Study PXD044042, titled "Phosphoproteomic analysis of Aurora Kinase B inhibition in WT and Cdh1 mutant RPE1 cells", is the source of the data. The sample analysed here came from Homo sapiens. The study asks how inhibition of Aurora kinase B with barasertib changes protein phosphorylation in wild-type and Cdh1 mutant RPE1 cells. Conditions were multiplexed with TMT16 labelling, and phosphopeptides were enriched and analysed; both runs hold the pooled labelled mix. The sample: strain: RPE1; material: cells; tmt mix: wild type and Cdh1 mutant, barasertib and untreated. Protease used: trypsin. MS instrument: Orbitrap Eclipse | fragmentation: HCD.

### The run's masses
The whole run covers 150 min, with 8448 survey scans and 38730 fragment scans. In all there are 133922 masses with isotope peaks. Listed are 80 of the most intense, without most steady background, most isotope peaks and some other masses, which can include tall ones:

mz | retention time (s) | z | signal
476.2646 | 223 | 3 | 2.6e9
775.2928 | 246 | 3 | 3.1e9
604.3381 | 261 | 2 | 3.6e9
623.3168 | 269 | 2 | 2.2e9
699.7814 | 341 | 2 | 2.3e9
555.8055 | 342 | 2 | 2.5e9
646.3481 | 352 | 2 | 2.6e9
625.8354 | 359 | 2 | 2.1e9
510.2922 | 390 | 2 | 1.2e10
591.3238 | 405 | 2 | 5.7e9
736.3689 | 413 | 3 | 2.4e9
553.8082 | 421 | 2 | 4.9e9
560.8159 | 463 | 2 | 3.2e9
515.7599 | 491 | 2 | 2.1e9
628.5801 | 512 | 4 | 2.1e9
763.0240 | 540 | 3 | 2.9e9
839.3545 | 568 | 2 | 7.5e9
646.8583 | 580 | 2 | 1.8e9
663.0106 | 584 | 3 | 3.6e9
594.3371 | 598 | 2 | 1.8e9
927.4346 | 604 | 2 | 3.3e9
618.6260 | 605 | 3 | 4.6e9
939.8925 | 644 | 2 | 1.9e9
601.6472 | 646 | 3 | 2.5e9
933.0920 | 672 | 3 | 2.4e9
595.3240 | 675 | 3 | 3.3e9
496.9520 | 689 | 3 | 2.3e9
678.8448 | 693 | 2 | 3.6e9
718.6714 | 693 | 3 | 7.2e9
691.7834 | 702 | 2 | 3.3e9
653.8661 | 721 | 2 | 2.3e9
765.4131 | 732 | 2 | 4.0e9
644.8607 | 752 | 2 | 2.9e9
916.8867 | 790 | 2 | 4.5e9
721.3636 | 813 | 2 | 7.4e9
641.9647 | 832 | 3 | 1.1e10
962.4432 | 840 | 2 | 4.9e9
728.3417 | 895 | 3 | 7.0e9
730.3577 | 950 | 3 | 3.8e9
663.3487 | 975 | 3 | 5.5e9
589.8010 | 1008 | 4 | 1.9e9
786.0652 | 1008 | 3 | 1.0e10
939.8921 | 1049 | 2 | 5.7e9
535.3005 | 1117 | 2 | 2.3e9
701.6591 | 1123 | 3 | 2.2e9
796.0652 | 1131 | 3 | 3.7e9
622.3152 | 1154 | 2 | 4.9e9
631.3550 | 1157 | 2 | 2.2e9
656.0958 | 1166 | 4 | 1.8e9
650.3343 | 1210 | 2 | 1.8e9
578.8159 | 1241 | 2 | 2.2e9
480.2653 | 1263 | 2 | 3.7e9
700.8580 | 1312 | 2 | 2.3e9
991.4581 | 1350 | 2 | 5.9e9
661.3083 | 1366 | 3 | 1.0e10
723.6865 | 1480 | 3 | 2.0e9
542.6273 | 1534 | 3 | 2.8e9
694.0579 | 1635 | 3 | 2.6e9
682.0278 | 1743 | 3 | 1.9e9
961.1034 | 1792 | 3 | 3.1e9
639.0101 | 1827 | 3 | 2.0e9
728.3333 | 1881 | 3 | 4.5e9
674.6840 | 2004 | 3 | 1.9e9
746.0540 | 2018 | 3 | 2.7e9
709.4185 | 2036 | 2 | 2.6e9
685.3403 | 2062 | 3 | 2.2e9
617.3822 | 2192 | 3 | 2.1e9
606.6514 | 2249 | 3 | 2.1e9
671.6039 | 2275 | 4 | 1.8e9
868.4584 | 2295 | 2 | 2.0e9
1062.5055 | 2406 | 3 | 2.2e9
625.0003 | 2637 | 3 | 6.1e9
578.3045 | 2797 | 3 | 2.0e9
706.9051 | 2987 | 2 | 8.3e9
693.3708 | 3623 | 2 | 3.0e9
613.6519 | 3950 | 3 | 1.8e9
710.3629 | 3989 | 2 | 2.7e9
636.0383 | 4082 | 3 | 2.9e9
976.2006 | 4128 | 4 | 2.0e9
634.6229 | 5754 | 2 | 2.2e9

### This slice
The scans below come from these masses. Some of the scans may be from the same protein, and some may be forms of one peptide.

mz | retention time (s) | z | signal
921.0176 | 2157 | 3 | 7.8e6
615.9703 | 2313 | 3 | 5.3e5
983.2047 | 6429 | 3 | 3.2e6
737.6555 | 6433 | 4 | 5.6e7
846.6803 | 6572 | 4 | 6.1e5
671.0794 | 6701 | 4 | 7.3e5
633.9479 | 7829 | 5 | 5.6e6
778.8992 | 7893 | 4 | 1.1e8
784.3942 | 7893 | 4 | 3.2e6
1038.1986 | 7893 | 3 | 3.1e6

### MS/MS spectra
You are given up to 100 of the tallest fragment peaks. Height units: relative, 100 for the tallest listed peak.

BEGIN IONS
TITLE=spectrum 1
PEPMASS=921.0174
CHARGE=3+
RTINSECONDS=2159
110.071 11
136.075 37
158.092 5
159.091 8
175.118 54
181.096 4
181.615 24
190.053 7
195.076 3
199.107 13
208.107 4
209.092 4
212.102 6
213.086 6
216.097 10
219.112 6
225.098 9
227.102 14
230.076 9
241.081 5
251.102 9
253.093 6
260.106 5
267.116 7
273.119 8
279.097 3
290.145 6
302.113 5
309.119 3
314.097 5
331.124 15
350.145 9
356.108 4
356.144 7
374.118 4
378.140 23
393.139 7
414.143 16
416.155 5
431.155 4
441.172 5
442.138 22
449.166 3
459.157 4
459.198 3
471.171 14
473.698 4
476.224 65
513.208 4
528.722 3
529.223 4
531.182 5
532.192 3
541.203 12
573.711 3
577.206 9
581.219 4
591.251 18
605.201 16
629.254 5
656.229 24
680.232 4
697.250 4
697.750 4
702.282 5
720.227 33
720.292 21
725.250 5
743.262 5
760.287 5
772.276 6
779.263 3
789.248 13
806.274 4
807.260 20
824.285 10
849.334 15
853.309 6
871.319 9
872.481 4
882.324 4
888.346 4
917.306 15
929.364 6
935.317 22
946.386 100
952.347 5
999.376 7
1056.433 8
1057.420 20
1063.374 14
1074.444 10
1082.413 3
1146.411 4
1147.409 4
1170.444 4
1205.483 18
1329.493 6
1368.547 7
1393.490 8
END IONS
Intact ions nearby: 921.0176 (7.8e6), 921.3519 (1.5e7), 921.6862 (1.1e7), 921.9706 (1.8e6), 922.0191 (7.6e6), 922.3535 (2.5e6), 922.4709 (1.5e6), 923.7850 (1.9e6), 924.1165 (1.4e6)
Proposed peptide: [+42.0106]-M[+15.9949]DHYDSQQTNDYMQPEEDWDR
Posterior probability: 0.99
Competing matches: none close
Peak assignments:
m/z 946.386: y7
m/z 476.224: y3
m/z 175.118: y1
m/z 136.075: immonium Y
m/z 720.227: b5
m/z 656.229: b5-CH4SO
m/z 378.140: b3-CH4SO
m/z 442.138: b3
m/z 935.317: b7
m/z 720.292: y5
m/z 807.260: b6
m/z 1057.420: y8-NH3
m/z 591.251: y4
m/z 1205.483: y9
m/z 414.143: a3
m/z 605.201: b4
m/z 849.334: y6
m/z 331.124: int. DSQ
m/z 917.306: b7-H2O
m/z 227.102: int. PE
m/z 1063.374: b8
m/z 471.171: int. PEED
m/z 199.107: int. PE-CO
m/z 789.248: b6-H2O
m/z 541.203: b4-CH4SO
m/z 110.071: immonium H
m/z 216.097: int. SQ
m/z 1074.444: y8
m/z 577.206: a4
m/z 230.076: int. ND
m/z 225.098: int. DH-CO
m/z 251.102: int. YD-CO
m/z 871.319: b7-CH4SO
m/z 1393.490: b11
m/z 1056.433: y8-H2O
m/z 273.119: y2-NH3
m/z 159.091: immonium W
m/z 190.053: b1
m/z 999.376: b8-CH4SO
m/z 356.144: int. PEE
m/z 393.139: int. NDY
m/z 1368.547: y10
m/z 929.364: y7-NH3
m/z 1329.493: b11-CH4SO
m/z 290.145: y2
m/z 772.276: int. PEEDWD
m/z 253.093: int. DH
m/z 241.081: b2-CH4SO
m/z 260.106: int. MQ
m/z 416.155: int. DHY
m/z 158.092: y1-NH3
m/z 743.262: b6-CH4SO
m/z 531.182: int. DHYD
m/z 302.113: int. DW
m/z 702.282: y5-H2O
m/z 209.092: int. PE-H2O
m/z 529.223: y8-H2O²⁺ 13C
m/z 697.750: b11²⁺ 13C
m/z 459.157: b7-H2O²⁺
m/z 1147.409: b9-H2O 13C
m/z 473.698: y7²⁺
m/z 697.250: b11²⁺
m/z 356.108: int. EED-H2O
m/z 431.155: int. EDW
m/z 1146.411: b9-H2O
m/z 374.118: int. EED
m/z 279.097: int. YD
m/z 573.711: b9-H2O²⁺
m/z 532.192: b8²⁺
m/z 528.722: y8-H2O²⁺
m/z 459.198: y3-NH3
m/z 779.263: a6

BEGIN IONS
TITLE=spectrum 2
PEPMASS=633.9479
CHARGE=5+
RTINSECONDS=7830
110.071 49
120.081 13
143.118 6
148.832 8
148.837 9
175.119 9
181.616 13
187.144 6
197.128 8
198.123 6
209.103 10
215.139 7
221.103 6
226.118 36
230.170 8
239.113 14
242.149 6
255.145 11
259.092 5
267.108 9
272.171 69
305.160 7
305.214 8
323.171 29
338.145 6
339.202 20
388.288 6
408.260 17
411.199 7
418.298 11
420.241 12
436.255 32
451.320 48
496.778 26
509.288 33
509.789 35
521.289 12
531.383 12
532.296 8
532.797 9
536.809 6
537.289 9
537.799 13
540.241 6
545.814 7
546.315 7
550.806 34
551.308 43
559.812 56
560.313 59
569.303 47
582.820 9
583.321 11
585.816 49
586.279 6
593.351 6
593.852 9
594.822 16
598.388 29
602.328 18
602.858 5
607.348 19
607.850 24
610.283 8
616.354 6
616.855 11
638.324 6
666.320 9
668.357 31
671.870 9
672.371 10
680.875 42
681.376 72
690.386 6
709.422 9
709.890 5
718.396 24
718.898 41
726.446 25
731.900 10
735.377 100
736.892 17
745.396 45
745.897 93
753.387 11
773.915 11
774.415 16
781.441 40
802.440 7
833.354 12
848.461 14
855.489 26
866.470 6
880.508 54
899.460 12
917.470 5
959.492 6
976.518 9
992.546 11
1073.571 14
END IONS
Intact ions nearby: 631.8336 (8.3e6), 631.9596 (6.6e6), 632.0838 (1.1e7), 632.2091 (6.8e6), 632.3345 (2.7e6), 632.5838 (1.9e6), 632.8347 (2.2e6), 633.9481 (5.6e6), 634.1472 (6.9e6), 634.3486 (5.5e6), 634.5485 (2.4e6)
Proposed peptide: [+304.2071]-DTFIVHTIEEIQGLTTAHEQFK[+304.2071]
Posterior probability: 0.99
Competing matches: none close
Peak assignments:
m/z 681.376: y9-NH3²⁺
m/z 560.313: b7²⁺ 13C
m/z 559.812: b7²⁺
m/z 880.508: b5
m/z 110.071: immonium H
m/z 451.320: y1
m/z 745.396: b10²⁺
m/z 551.308: b7-H2O²⁺ 13C
m/z 680.875: b9²⁺
m/z 718.898: y10²⁺ 13C
m/z 781.441: b4
m/z 509.789: b6²⁺ 13C
m/z 550.806: b7-H2O²⁺
m/z 509.288: b6²⁺
m/z 668.357: b3
m/z 598.388: y2
m/z 855.489: y4
m/z 496.778: y5²⁺
m/z 726.446: y3
m/z 718.396: y10²⁺
m/z 607.850: b8-H2O²⁺ 13C
m/z 607.348: b8-H2O²⁺
m/z 774.415: y11-NH3²⁺ 13C
m/z 120.081: immonium F
m/z 521.289: b2
m/z 420.241: b1
m/z 773.915: y11-NH3²⁺
m/z 583.321: y7²⁺ 13C
m/z 992.546: y5
m/z 672.371: b9-H2O²⁺ 13C
m/z 532.797: y6²⁺ 13C
m/z 582.820: y7²⁺
m/z 671.870: b9-H2O²⁺
m/z 709.422: y3-NH3
m/z 305.214: whole tag
m/z 532.296: y6²⁺
m/z 411.199: int. TTAH
m/z 616.354: b8²⁺
m/z 338.145: int. AHE
m/z 959.492: y14-NH3²⁺

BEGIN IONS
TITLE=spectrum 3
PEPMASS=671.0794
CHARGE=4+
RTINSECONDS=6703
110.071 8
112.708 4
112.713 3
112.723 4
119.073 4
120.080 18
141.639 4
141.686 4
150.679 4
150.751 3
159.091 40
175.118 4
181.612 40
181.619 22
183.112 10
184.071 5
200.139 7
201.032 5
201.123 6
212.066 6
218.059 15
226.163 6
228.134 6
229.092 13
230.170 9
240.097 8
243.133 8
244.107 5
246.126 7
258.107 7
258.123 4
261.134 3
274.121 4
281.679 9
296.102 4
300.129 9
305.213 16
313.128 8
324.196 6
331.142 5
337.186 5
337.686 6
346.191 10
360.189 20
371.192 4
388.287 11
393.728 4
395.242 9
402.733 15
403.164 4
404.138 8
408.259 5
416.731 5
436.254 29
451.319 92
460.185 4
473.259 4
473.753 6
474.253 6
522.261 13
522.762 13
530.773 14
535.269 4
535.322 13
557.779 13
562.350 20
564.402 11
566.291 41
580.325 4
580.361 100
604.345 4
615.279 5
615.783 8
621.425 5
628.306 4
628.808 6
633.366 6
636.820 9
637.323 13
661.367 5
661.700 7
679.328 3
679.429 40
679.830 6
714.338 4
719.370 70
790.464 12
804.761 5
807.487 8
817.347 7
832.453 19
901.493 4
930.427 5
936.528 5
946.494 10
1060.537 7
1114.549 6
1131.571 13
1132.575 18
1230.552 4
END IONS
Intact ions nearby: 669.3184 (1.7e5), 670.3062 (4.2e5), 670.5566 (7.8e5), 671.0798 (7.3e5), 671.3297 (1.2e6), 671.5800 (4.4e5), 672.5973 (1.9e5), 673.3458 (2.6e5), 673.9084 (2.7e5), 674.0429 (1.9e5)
Proposed peptide: [+304.2071]-MVS[+79.9663]DINNAWGC[+57.0215]LEQVEK[+304.2071]
Posterior probability: 0.99
Competing matches: none close
Peak assignments:
m/z 580.361: y2
m/z 451.319: y1
m/z 719.370: b4-H3PO4
m/z 159.091: immonium W
m/z 679.429: y3
m/z 436.254: b1
m/z 562.350: y2-H2O
m/z 832.453: b5-H3PO4
m/z 1132.575: b8-H3PO4 13C
m/z 305.213: whole tag
m/z 218.059: int. GC[+57.0215]
m/z 229.092: int. NN
m/z 535.322: b2
m/z 1131.571: b8-H3PO4
m/z 790.464: y4-NH3
m/z 946.494: b6-H3PO4
m/z 300.129: int. NNA
m/z 395.242: y4-H2O²⁺
m/z 281.679: y2-H2O²⁺
m/z 807.487: y4
m/z 404.138: int. WGC[+57.0215]
m/z 240.097: int. EQ-H2O
m/z 243.133: int. LE
m/z 1060.537: b7-H3PO4
m/z 246.126: int. C[+57.0215]L-CO
m/z 200.139: int. IN-CO
m/z 258.107: int. EQ
m/z 817.347: b4
m/z 228.134: int. IN
m/z 226.163: y1²⁺
m/z 408.259: a1
m/z 244.107: int. WG
m/z 930.427: b5
m/z 331.142: int. GC[+57.0215]L
m/z 936.528: y5
m/z 274.121: int. C[+57.0215]L
m/z 371.192: int. LEQ
m/z 258.123: int. AW
m/z 460.185: int. GC[+57.0215]LE
m/z 604.345: b3-H3PO4
m/z 403.164: int. C[+57.0215]LE

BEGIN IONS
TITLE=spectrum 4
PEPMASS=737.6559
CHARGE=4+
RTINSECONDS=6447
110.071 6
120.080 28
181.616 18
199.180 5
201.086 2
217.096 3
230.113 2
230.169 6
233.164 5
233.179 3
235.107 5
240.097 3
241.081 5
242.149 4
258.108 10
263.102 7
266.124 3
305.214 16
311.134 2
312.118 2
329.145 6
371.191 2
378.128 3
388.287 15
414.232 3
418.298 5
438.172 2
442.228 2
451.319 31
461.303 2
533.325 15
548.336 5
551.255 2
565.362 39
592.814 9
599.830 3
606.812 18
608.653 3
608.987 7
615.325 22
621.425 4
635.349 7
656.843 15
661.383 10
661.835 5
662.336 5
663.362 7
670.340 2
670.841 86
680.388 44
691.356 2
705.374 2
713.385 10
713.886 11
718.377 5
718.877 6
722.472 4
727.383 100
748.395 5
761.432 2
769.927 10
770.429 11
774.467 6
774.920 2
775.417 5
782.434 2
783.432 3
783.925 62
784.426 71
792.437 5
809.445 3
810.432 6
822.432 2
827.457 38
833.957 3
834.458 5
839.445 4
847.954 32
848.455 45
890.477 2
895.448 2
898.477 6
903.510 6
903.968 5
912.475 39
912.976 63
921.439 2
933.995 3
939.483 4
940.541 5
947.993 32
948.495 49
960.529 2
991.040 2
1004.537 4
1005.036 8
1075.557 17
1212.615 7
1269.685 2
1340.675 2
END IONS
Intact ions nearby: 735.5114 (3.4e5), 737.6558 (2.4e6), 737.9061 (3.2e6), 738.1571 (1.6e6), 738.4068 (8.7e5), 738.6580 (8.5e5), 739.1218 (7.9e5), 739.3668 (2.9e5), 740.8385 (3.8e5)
Proposed peptide: [+304.2071]-IDQLEGDHQLIQEALIFDNK[+304.2071]
Posterior probability: 0.99
Competing matches: none close
Peak assignments:
m/z 727.383: b10²⁺
m/z 670.841: b9²⁺
m/z 784.426: b11²⁺ 13C
m/z 912.976: b13²⁺ 13C
m/z 783.925: b11²⁺
m/z 948.495: b14²⁺ 13C
m/z 848.455: b12²⁺ 13C
m/z 680.388: y3
m/z 565.362: y2
m/z 912.475: b13²⁺
m/z 827.457: y4
m/z 847.954: b12²⁺
m/z 947.993: b14²⁺
m/z 451.319: y1
m/z 120.080: immonium F
m/z 606.812: b8²⁺
m/z 1075.557: b7
m/z 305.214: whole tag
m/z 533.325: b2
m/z 661.383: b3
m/z 258.108: int. QE
m/z 1005.036: b15²⁺ 13C
m/z 663.362: y14³⁺
m/z 1212.615: b8
m/z 263.102: int. FD
m/z 329.145: int. QEA
m/z 718.877: b10-H2O²⁺ 13C
m/z 774.467: b4
m/z 903.510: b5
m/z 110.071: immonium H
m/z 810.432: y4-NH3
m/z 718.377: b10-H2O²⁺
m/z 940.541: y5
m/z 903.968: b13-NH3²⁺
m/z 418.298: b1
m/z 235.107: int. FD-CO
m/z 775.417: b11-NH3²⁺
m/z 662.336: b9-H2O²⁺ 13C
m/z 661.835: b9-H2O²⁺
m/z 548.336: y2-NH3
m/z 939.483: b14-NH3²⁺
m/z 839.445: b12-NH3²⁺
m/z 242.149: int. QL
m/z 1004.537: b15²⁺
m/z 240.097: int. QE-H2O
m/z 266.124: int. HQ
m/z 809.445: y4-H2O
m/z 414.232: y4²⁺
m/z 311.134: int. QEA-H2O
m/z 1340.675: b9
m/z 371.191: int. QLE
m/z 201.086: int. EA
m/z 774.920: b11-H2O²⁺
m/z 960.529: b6
m/z 438.172: int. GDHQ
m/z 230.113: int. QE-CO
m/z 442.228: int. IQEA

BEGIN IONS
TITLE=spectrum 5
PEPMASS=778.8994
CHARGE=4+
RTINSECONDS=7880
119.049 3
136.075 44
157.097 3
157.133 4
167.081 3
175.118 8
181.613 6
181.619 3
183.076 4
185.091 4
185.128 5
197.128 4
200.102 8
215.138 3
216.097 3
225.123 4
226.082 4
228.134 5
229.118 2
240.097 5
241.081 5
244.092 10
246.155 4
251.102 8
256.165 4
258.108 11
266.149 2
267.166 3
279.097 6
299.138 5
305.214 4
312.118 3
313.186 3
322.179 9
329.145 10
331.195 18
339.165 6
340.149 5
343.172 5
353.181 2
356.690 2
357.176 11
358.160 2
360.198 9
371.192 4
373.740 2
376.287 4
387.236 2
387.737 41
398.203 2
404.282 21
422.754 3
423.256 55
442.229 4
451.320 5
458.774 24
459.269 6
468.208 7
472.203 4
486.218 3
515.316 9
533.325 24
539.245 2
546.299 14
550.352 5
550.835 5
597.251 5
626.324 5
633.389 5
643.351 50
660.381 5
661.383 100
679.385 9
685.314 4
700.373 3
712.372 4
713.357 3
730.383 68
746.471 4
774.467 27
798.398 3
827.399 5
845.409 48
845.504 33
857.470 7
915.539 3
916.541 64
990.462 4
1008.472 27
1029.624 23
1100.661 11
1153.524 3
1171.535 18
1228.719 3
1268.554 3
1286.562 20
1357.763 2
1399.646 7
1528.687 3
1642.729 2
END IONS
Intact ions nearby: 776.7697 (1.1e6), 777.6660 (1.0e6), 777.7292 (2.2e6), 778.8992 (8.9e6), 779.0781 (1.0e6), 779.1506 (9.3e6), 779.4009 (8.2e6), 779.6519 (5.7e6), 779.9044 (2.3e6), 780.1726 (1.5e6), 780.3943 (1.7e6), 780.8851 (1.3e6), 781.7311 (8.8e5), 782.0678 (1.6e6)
Proposed peptide: [+304.2071]-VEQIAAIAQELNELDYYDSPSVNAR
Posterior probability: 0.99
Competing matches: none close
Peak assignments:
m/z 661.383: b3
m/z 730.383: y7
m/z 916.541: b6
m/z 643.351: y6
m/z 845.409: y8
m/z 136.075: immonium Y
m/z 845.504: b5
m/z 1008.472: y9
m/z 774.467: b4
m/z 533.325: b2
m/z 1029.624: b7
m/z 404.282: b1
m/z 1286.562: y11
m/z 1171.535: y10
m/z 546.299: y5
m/z 258.108: int. EQ
m/z 1100.661: b8
m/z 357.176: int. ELN
m/z 329.145: int. AQE
m/z 244.092: int. NE
m/z 360.198: y3
m/z 322.179: y6²⁺
m/z 515.316: b2-H2O
m/z 200.102: int. AQ
m/z 251.102: int. DY-CO
m/z 175.118: y1
m/z 1399.646: y12
m/z 279.097: int. DY
m/z 339.165: int. ELN-H2O
m/z 459.269: y4
m/z 340.149: int. ELD-H2O
m/z 626.324: y6-NH3
m/z 185.128: int. IA
m/z 633.389: a3
m/z 827.399: y8-H2O
m/z 343.172: y3-NH3
m/z 228.134: int. LN
m/z 240.097: int. EQ-H2O
m/z 226.082: int. NE-H2O
m/z 712.372: y7-H2O
m/z 376.287: a1
m/z 157.133: int. IA-CO
m/z 256.165: int. IAA
m/z 442.229: int. EQIA
m/z 371.192: int. EQI
m/z 472.203: int. NELD
m/z 185.091: int. SP
m/z 746.471: a4
m/z 246.155: y2
m/z 305.214: whole tag
m/z 990.462: y9-H2O
m/z 1268.554: y11-H2O
m/z 1153.524: y10-H2O
m/z 713.357: y7-NH3
m/z 157.097: int. SP-CO
m/z 486.218: int. ELNE
m/z 313.186: int. QIA
m/z 216.097: int. NE-CO
m/z 1528.687: y13
m/z 1228.719: b9
m/z 167.081: int. SP-H2O
m/z 1357.763: b10
m/z 1642.729: y14
m/z 229.118: int. LD
m/z 398.203: int. PSVN
m/z 353.181: int. EQI-H2O
m/z 356.690: y7-H2O²⁺
m/z 358.160: int. ELD

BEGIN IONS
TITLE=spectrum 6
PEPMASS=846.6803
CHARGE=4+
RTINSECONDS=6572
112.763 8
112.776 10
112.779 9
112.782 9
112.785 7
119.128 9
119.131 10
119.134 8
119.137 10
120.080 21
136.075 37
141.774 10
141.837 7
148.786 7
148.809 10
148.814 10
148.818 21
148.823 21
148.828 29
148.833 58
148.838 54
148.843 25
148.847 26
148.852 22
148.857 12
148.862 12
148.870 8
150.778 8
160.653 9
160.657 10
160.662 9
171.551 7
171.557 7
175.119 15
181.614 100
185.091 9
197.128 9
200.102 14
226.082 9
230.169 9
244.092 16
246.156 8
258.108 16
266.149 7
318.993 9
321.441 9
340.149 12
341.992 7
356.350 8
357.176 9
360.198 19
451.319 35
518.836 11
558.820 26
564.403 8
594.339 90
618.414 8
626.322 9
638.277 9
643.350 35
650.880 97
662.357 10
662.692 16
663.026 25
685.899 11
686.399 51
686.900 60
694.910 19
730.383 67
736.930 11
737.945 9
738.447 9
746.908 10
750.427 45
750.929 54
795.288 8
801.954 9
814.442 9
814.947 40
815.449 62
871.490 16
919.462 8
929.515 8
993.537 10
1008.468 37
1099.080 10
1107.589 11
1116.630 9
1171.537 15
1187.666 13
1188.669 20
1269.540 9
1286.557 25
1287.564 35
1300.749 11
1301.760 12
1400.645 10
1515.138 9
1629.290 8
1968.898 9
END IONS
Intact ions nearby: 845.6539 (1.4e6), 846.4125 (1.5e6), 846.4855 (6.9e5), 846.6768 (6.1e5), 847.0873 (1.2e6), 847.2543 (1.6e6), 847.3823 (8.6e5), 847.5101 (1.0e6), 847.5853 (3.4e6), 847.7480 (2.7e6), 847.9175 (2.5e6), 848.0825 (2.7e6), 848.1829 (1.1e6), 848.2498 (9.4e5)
Relative to scan 5, the neutral mass is about 271.12 Da heavier. Recurring here: that scan's y1, y2, y3, y6, y7, y9, y10 and y11. Shifted by that mass: that scan's b5 to 1116.630 (b7 here), b6 to 1187.666 (b8 here), b7 to 1300.749 (b9 here).
Proposed peptide: [+304.2071]-DRVEQIAAIAQELNELDYYDSPSVNAR
Posterior probability: 0.99
Competing matches: none close
Peak assignments:
m/z 650.880: b9²⁺
m/z 594.339: b8²⁺
m/z 730.383: y7
m/z 815.449: b12²⁺ 13C
m/z 686.900: b10²⁺ 13C
m/z 750.929: b11²⁺ 13C
m/z 686.399: b10²⁺
m/z 750.427: b11²⁺
m/z 814.947: b12²⁺
m/z 1008.468: y9
m/z 136.075: immonium Y
m/z 643.350: y6
m/z 1287.564: y11 13C
m/z 558.820: b7²⁺
m/z 1286.557: y11
m/z 360.198: y3
m/z 871.490: b13²⁺
m/z 175.119: y1
m/z 1171.537: y10
m/z 1187.666: b8
m/z 1301.760: b9 13C
m/z 1300.749: b9
m/z 1116.630: b7
m/z 626.322: y6-NH3
m/z 357.176: int. VEQ
m/z 1269.540: y11-NH3
m/z 246.156: y2

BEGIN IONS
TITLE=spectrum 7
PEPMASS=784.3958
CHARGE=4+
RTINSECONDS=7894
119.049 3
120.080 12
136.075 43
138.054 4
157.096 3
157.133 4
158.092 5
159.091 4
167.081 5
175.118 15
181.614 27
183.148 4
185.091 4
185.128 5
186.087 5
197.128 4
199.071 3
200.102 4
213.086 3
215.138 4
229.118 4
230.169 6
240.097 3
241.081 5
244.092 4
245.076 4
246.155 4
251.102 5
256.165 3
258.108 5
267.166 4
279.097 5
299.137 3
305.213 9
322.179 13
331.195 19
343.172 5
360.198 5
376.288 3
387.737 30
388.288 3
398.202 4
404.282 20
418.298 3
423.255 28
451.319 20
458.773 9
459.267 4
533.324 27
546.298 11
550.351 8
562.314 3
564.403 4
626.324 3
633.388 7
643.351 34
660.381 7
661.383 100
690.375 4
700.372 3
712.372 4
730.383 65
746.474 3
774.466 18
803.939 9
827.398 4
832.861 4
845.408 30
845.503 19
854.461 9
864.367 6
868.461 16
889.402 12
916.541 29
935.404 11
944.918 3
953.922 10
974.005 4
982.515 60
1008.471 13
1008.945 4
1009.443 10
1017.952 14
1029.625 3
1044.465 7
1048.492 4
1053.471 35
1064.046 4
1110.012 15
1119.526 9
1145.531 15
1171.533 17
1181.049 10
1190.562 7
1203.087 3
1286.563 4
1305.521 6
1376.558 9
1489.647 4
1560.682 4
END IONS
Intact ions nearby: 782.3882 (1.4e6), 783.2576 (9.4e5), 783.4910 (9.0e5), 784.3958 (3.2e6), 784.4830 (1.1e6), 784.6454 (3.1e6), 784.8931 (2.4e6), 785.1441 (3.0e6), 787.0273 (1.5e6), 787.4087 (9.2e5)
Proposed peptide: none found

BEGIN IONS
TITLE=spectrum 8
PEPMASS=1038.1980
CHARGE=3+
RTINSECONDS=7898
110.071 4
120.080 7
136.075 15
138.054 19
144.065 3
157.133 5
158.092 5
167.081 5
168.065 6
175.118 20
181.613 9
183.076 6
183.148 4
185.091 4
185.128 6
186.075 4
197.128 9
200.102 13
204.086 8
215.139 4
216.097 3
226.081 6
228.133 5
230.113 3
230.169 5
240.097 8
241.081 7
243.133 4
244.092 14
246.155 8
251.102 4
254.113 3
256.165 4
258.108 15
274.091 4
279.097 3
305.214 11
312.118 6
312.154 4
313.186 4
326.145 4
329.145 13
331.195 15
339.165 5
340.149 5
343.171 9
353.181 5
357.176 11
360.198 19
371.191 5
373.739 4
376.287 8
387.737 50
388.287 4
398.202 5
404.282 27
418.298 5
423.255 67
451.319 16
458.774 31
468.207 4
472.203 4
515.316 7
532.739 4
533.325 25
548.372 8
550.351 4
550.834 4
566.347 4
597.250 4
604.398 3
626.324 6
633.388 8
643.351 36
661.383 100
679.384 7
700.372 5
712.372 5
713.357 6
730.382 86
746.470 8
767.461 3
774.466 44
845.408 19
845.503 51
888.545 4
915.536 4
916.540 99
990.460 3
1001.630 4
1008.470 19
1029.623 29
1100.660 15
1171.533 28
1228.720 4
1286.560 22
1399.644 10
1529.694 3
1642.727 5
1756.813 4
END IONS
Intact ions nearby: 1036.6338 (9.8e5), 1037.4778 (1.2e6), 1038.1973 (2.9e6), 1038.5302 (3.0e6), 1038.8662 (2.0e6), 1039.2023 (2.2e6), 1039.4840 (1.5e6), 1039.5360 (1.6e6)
Same neutral mass as scan 5, at another charge and at about the same time. Shared peaks include scan 5's y6, y7, y8, y9, y10, y11, y12 and y14.
Proposed peptide: [+304.2071]-VEQIAAIAQELNELDYYDSPSVNAR
Posterior probability: 0.99
Competing matches: none close
Peak assignments:
m/z 661.383: b3
m/z 916.540: b6
m/z 730.382: y7
m/z 845.503: b5
m/z 774.466: b4
m/z 643.351: y6
m/z 1029.623: b7
m/z 1171.533: y10
m/z 404.282: b1
m/z 533.325: b2
m/z 1286.560: y11
m/z 175.118: y1
m/z 845.408: y8
m/z 360.198: y3
m/z 1008.470: y9
m/z 136.075: immonium Y
m/z 1100.660: b8
m/z 258.108: int. EQ
m/z 244.092: int. NE
m/z 329.145: int. AQE
m/z 200.102: int. AQ
m/z 357.176: int. ELN
m/z 305.214: whole tag
m/z 1399.644: y12
m/z 343.171: y3-NH3
m/z 240.097: int. EQ-H2O
m/z 633.388: a3
m/z 746.470: a4
m/z 376.287: a1
m/z 246.155: y2
m/z 515.316: b2-H2O
m/z 713.357: y7-NH3
m/z 626.324: y6-NH3
m/z 185.128: int. IA
m/z 226.081: int. NE-H2O
m/z 1642.727: y14
m/z 712.372: y7-H2O
m/z 339.165: int. ELN-H2O
m/z 158.092: y1-NH3
m/z 353.181: int. EQI-H2O
m/z 228.133: int. LN
m/z 167.081: int. SP-H2O
m/z 398.202: int. PSVN
m/z 157.133: int. IA-CO
m/z 371.191: int. EQI
m/z 888.545: a6
m/z 472.203: int. NELD
m/z 185.091: int. SP
m/z 215.139: int. EL-CO
m/z 256.165: int. IAA
m/z 243.133: int. EL
m/z 1228.720: b9
m/z 1001.630: a7
m/z 251.102: int. DY-CO
m/z 313.186: int. QIA
m/z 990.460: y9-H2O
m/z 230.113: int. EQ-CO
m/z 279.097: int. DY
m/z 216.097: int. NE-CO

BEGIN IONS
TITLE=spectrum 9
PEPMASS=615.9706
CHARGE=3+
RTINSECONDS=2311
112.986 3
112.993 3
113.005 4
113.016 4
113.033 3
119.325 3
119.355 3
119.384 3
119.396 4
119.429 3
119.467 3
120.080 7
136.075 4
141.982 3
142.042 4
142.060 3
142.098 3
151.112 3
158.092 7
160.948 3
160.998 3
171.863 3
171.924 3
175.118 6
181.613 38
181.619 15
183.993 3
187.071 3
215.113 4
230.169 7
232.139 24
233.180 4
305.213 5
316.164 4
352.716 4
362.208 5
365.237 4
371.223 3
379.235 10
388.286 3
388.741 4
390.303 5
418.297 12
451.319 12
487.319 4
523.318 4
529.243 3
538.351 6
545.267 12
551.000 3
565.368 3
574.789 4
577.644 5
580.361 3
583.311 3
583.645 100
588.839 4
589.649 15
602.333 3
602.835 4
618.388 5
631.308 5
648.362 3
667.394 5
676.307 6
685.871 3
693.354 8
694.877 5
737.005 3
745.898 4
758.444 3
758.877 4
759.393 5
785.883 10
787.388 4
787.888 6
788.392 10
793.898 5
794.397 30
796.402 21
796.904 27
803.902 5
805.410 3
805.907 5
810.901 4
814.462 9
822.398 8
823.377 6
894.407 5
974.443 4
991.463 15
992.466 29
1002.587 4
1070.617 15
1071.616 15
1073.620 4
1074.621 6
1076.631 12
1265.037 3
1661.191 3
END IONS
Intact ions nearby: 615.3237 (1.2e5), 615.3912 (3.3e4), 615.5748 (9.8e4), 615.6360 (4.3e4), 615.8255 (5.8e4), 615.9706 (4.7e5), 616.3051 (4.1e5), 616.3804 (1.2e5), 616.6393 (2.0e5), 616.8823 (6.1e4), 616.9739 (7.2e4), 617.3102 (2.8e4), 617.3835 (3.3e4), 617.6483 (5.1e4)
Proposed peptide: [+304.2071]-LS[+79.9663]NRPAFMPSEGR
Posterior probability: 0.99
Competing matches: none close
Peak assignments:
m/z 232.139: y2
m/z 991.463: y9
m/z 545.267: y5
m/z 418.297: b1
m/z 379.235: b4-H3PO4²⁺
m/z 120.080: immonium F
m/z 158.092: y1-NH3
m/z 823.377: y7
m/z 676.307: y6
m/z 175.118: y1
m/z 631.308: y11²⁺
m/z 305.213: whole tag
m/z 390.303: a1
m/z 894.407: y8
m/z 974.443: y9-NH3
m/z 487.319: b2-H3PO4
m/z 602.835: b8-H3PO4²⁺ 13C
m/z 215.113: y2-NH3
m/z 583.311: precursor-H3PO4³⁺
m/z 602.333: b8-H3PO4²⁺

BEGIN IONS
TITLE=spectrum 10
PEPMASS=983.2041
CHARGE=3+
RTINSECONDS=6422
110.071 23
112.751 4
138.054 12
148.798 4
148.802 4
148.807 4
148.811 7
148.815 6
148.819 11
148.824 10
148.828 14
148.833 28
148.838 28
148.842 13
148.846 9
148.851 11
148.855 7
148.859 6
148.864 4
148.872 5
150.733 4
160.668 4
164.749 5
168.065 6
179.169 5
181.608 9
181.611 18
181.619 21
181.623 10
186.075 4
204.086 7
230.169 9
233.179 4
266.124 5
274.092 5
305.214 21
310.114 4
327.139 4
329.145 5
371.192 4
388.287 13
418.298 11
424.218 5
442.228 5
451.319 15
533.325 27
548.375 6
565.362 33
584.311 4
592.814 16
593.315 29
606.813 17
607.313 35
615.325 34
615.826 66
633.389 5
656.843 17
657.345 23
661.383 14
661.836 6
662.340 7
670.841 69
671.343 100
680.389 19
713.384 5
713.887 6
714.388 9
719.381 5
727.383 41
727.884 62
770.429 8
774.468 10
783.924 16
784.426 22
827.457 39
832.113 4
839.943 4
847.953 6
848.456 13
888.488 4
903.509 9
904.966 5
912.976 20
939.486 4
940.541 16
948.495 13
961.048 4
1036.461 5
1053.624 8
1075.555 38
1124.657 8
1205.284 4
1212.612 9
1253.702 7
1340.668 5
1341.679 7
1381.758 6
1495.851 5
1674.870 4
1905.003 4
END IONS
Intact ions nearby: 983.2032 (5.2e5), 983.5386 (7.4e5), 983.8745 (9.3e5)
Same neutral mass as scan 4, in a different charge state and at about the same time. Recurring here: that scan's b10²⁺, b11²⁺, b12²⁺, y1, y2, y3, y4 and y5.
Proposed peptide: [+304.2071]-IDQLEGDHQLIQEALIFDNK[+304.2071]
Posterior probability: 0.99
Competing matches: none close
Peak assignments:
m/z 671.343: b9²⁺ 13C
m/z 670.841: b9²⁺
m/z 727.884: b10²⁺ 13C
m/z 727.383: b10²⁺
m/z 827.457: y4
m/z 1075.555: b7
m/z 565.362: y2
m/z 533.325: b2
m/z 110.071: immonium H
m/z 784.426: b11²⁺ 13C
m/z 305.214: whole tag
m/z 680.389: y3
m/z 606.813: b8²⁺
m/z 783.924: b11²⁺
m/z 940.541: y5
m/z 451.319: y1
m/z 661.383: b3
m/z 418.298: b1
m/z 774.468: b4
m/z 903.509: b5
m/z 1212.612: b8
m/z 1053.624: y6
m/z 1124.657: y7
m/z 1341.679: b9 13C
m/z 662.340: b9-H2O²⁺ 13C
m/z 1253.702: y8
m/z 1381.758: y9
m/z 661.836: b9-H2O²⁺
m/z 847.953: b12²⁺
m/z 329.145: int. QEA
m/z 1340.668: b9
m/z 442.228: int. IQEA
m/z 633.389: a3
m/z 310.114: int. GDH
m/z 939.486: b14-NH3²⁺
m/z 371.192: int. QLE

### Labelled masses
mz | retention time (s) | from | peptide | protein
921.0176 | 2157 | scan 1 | [+42.0106]-M[+15.9949]DHYDSQQTNDYMQPEEDWDR | ACTN1
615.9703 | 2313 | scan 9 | [+304.2071]-LS[+79.9663]NRPAFMPSEGR | ACTN1
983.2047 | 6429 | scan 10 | [+304.2071]-IDQLEGDHQLIQEALIFDNK[+304.2071] | ACTN1
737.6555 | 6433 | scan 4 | [+304.2071]-IDQLEGDHQLIQEALIFDNK[+304.2071] | ACTN1
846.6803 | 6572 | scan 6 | [+304.2071]-DRVEQIAAIAQELNELDYYDSPSVNAR | ACTN1
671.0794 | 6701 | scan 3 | [+304.2071]-MVS[+79.9663]DINNAWGC[+57.0215]LEQVEK[+304.2071] | ACTN1
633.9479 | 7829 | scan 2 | [+304.2071]-DTFIVHTIEEIQGLTTAHEQFK[+304.2071] | ACTN1
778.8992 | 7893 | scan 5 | [+304.2071]-VEQIAAIAQELNELDYYDSPSVNAR | ACTN1
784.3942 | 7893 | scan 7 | no label | -
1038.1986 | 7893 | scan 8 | [+304.2071]-VEQIAAIAQELNELDYYDSPSVNAR | ACTN1

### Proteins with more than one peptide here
- Scans 1, 2, 3, 4, 5, 6, 8, 9 and 10: 7 peptides of Alpha-actinin-1 (ACTN1, P12814). These scans cover residues 1-21, 347-376, 449-475, 534-555 and 685-704 of its 892 residues.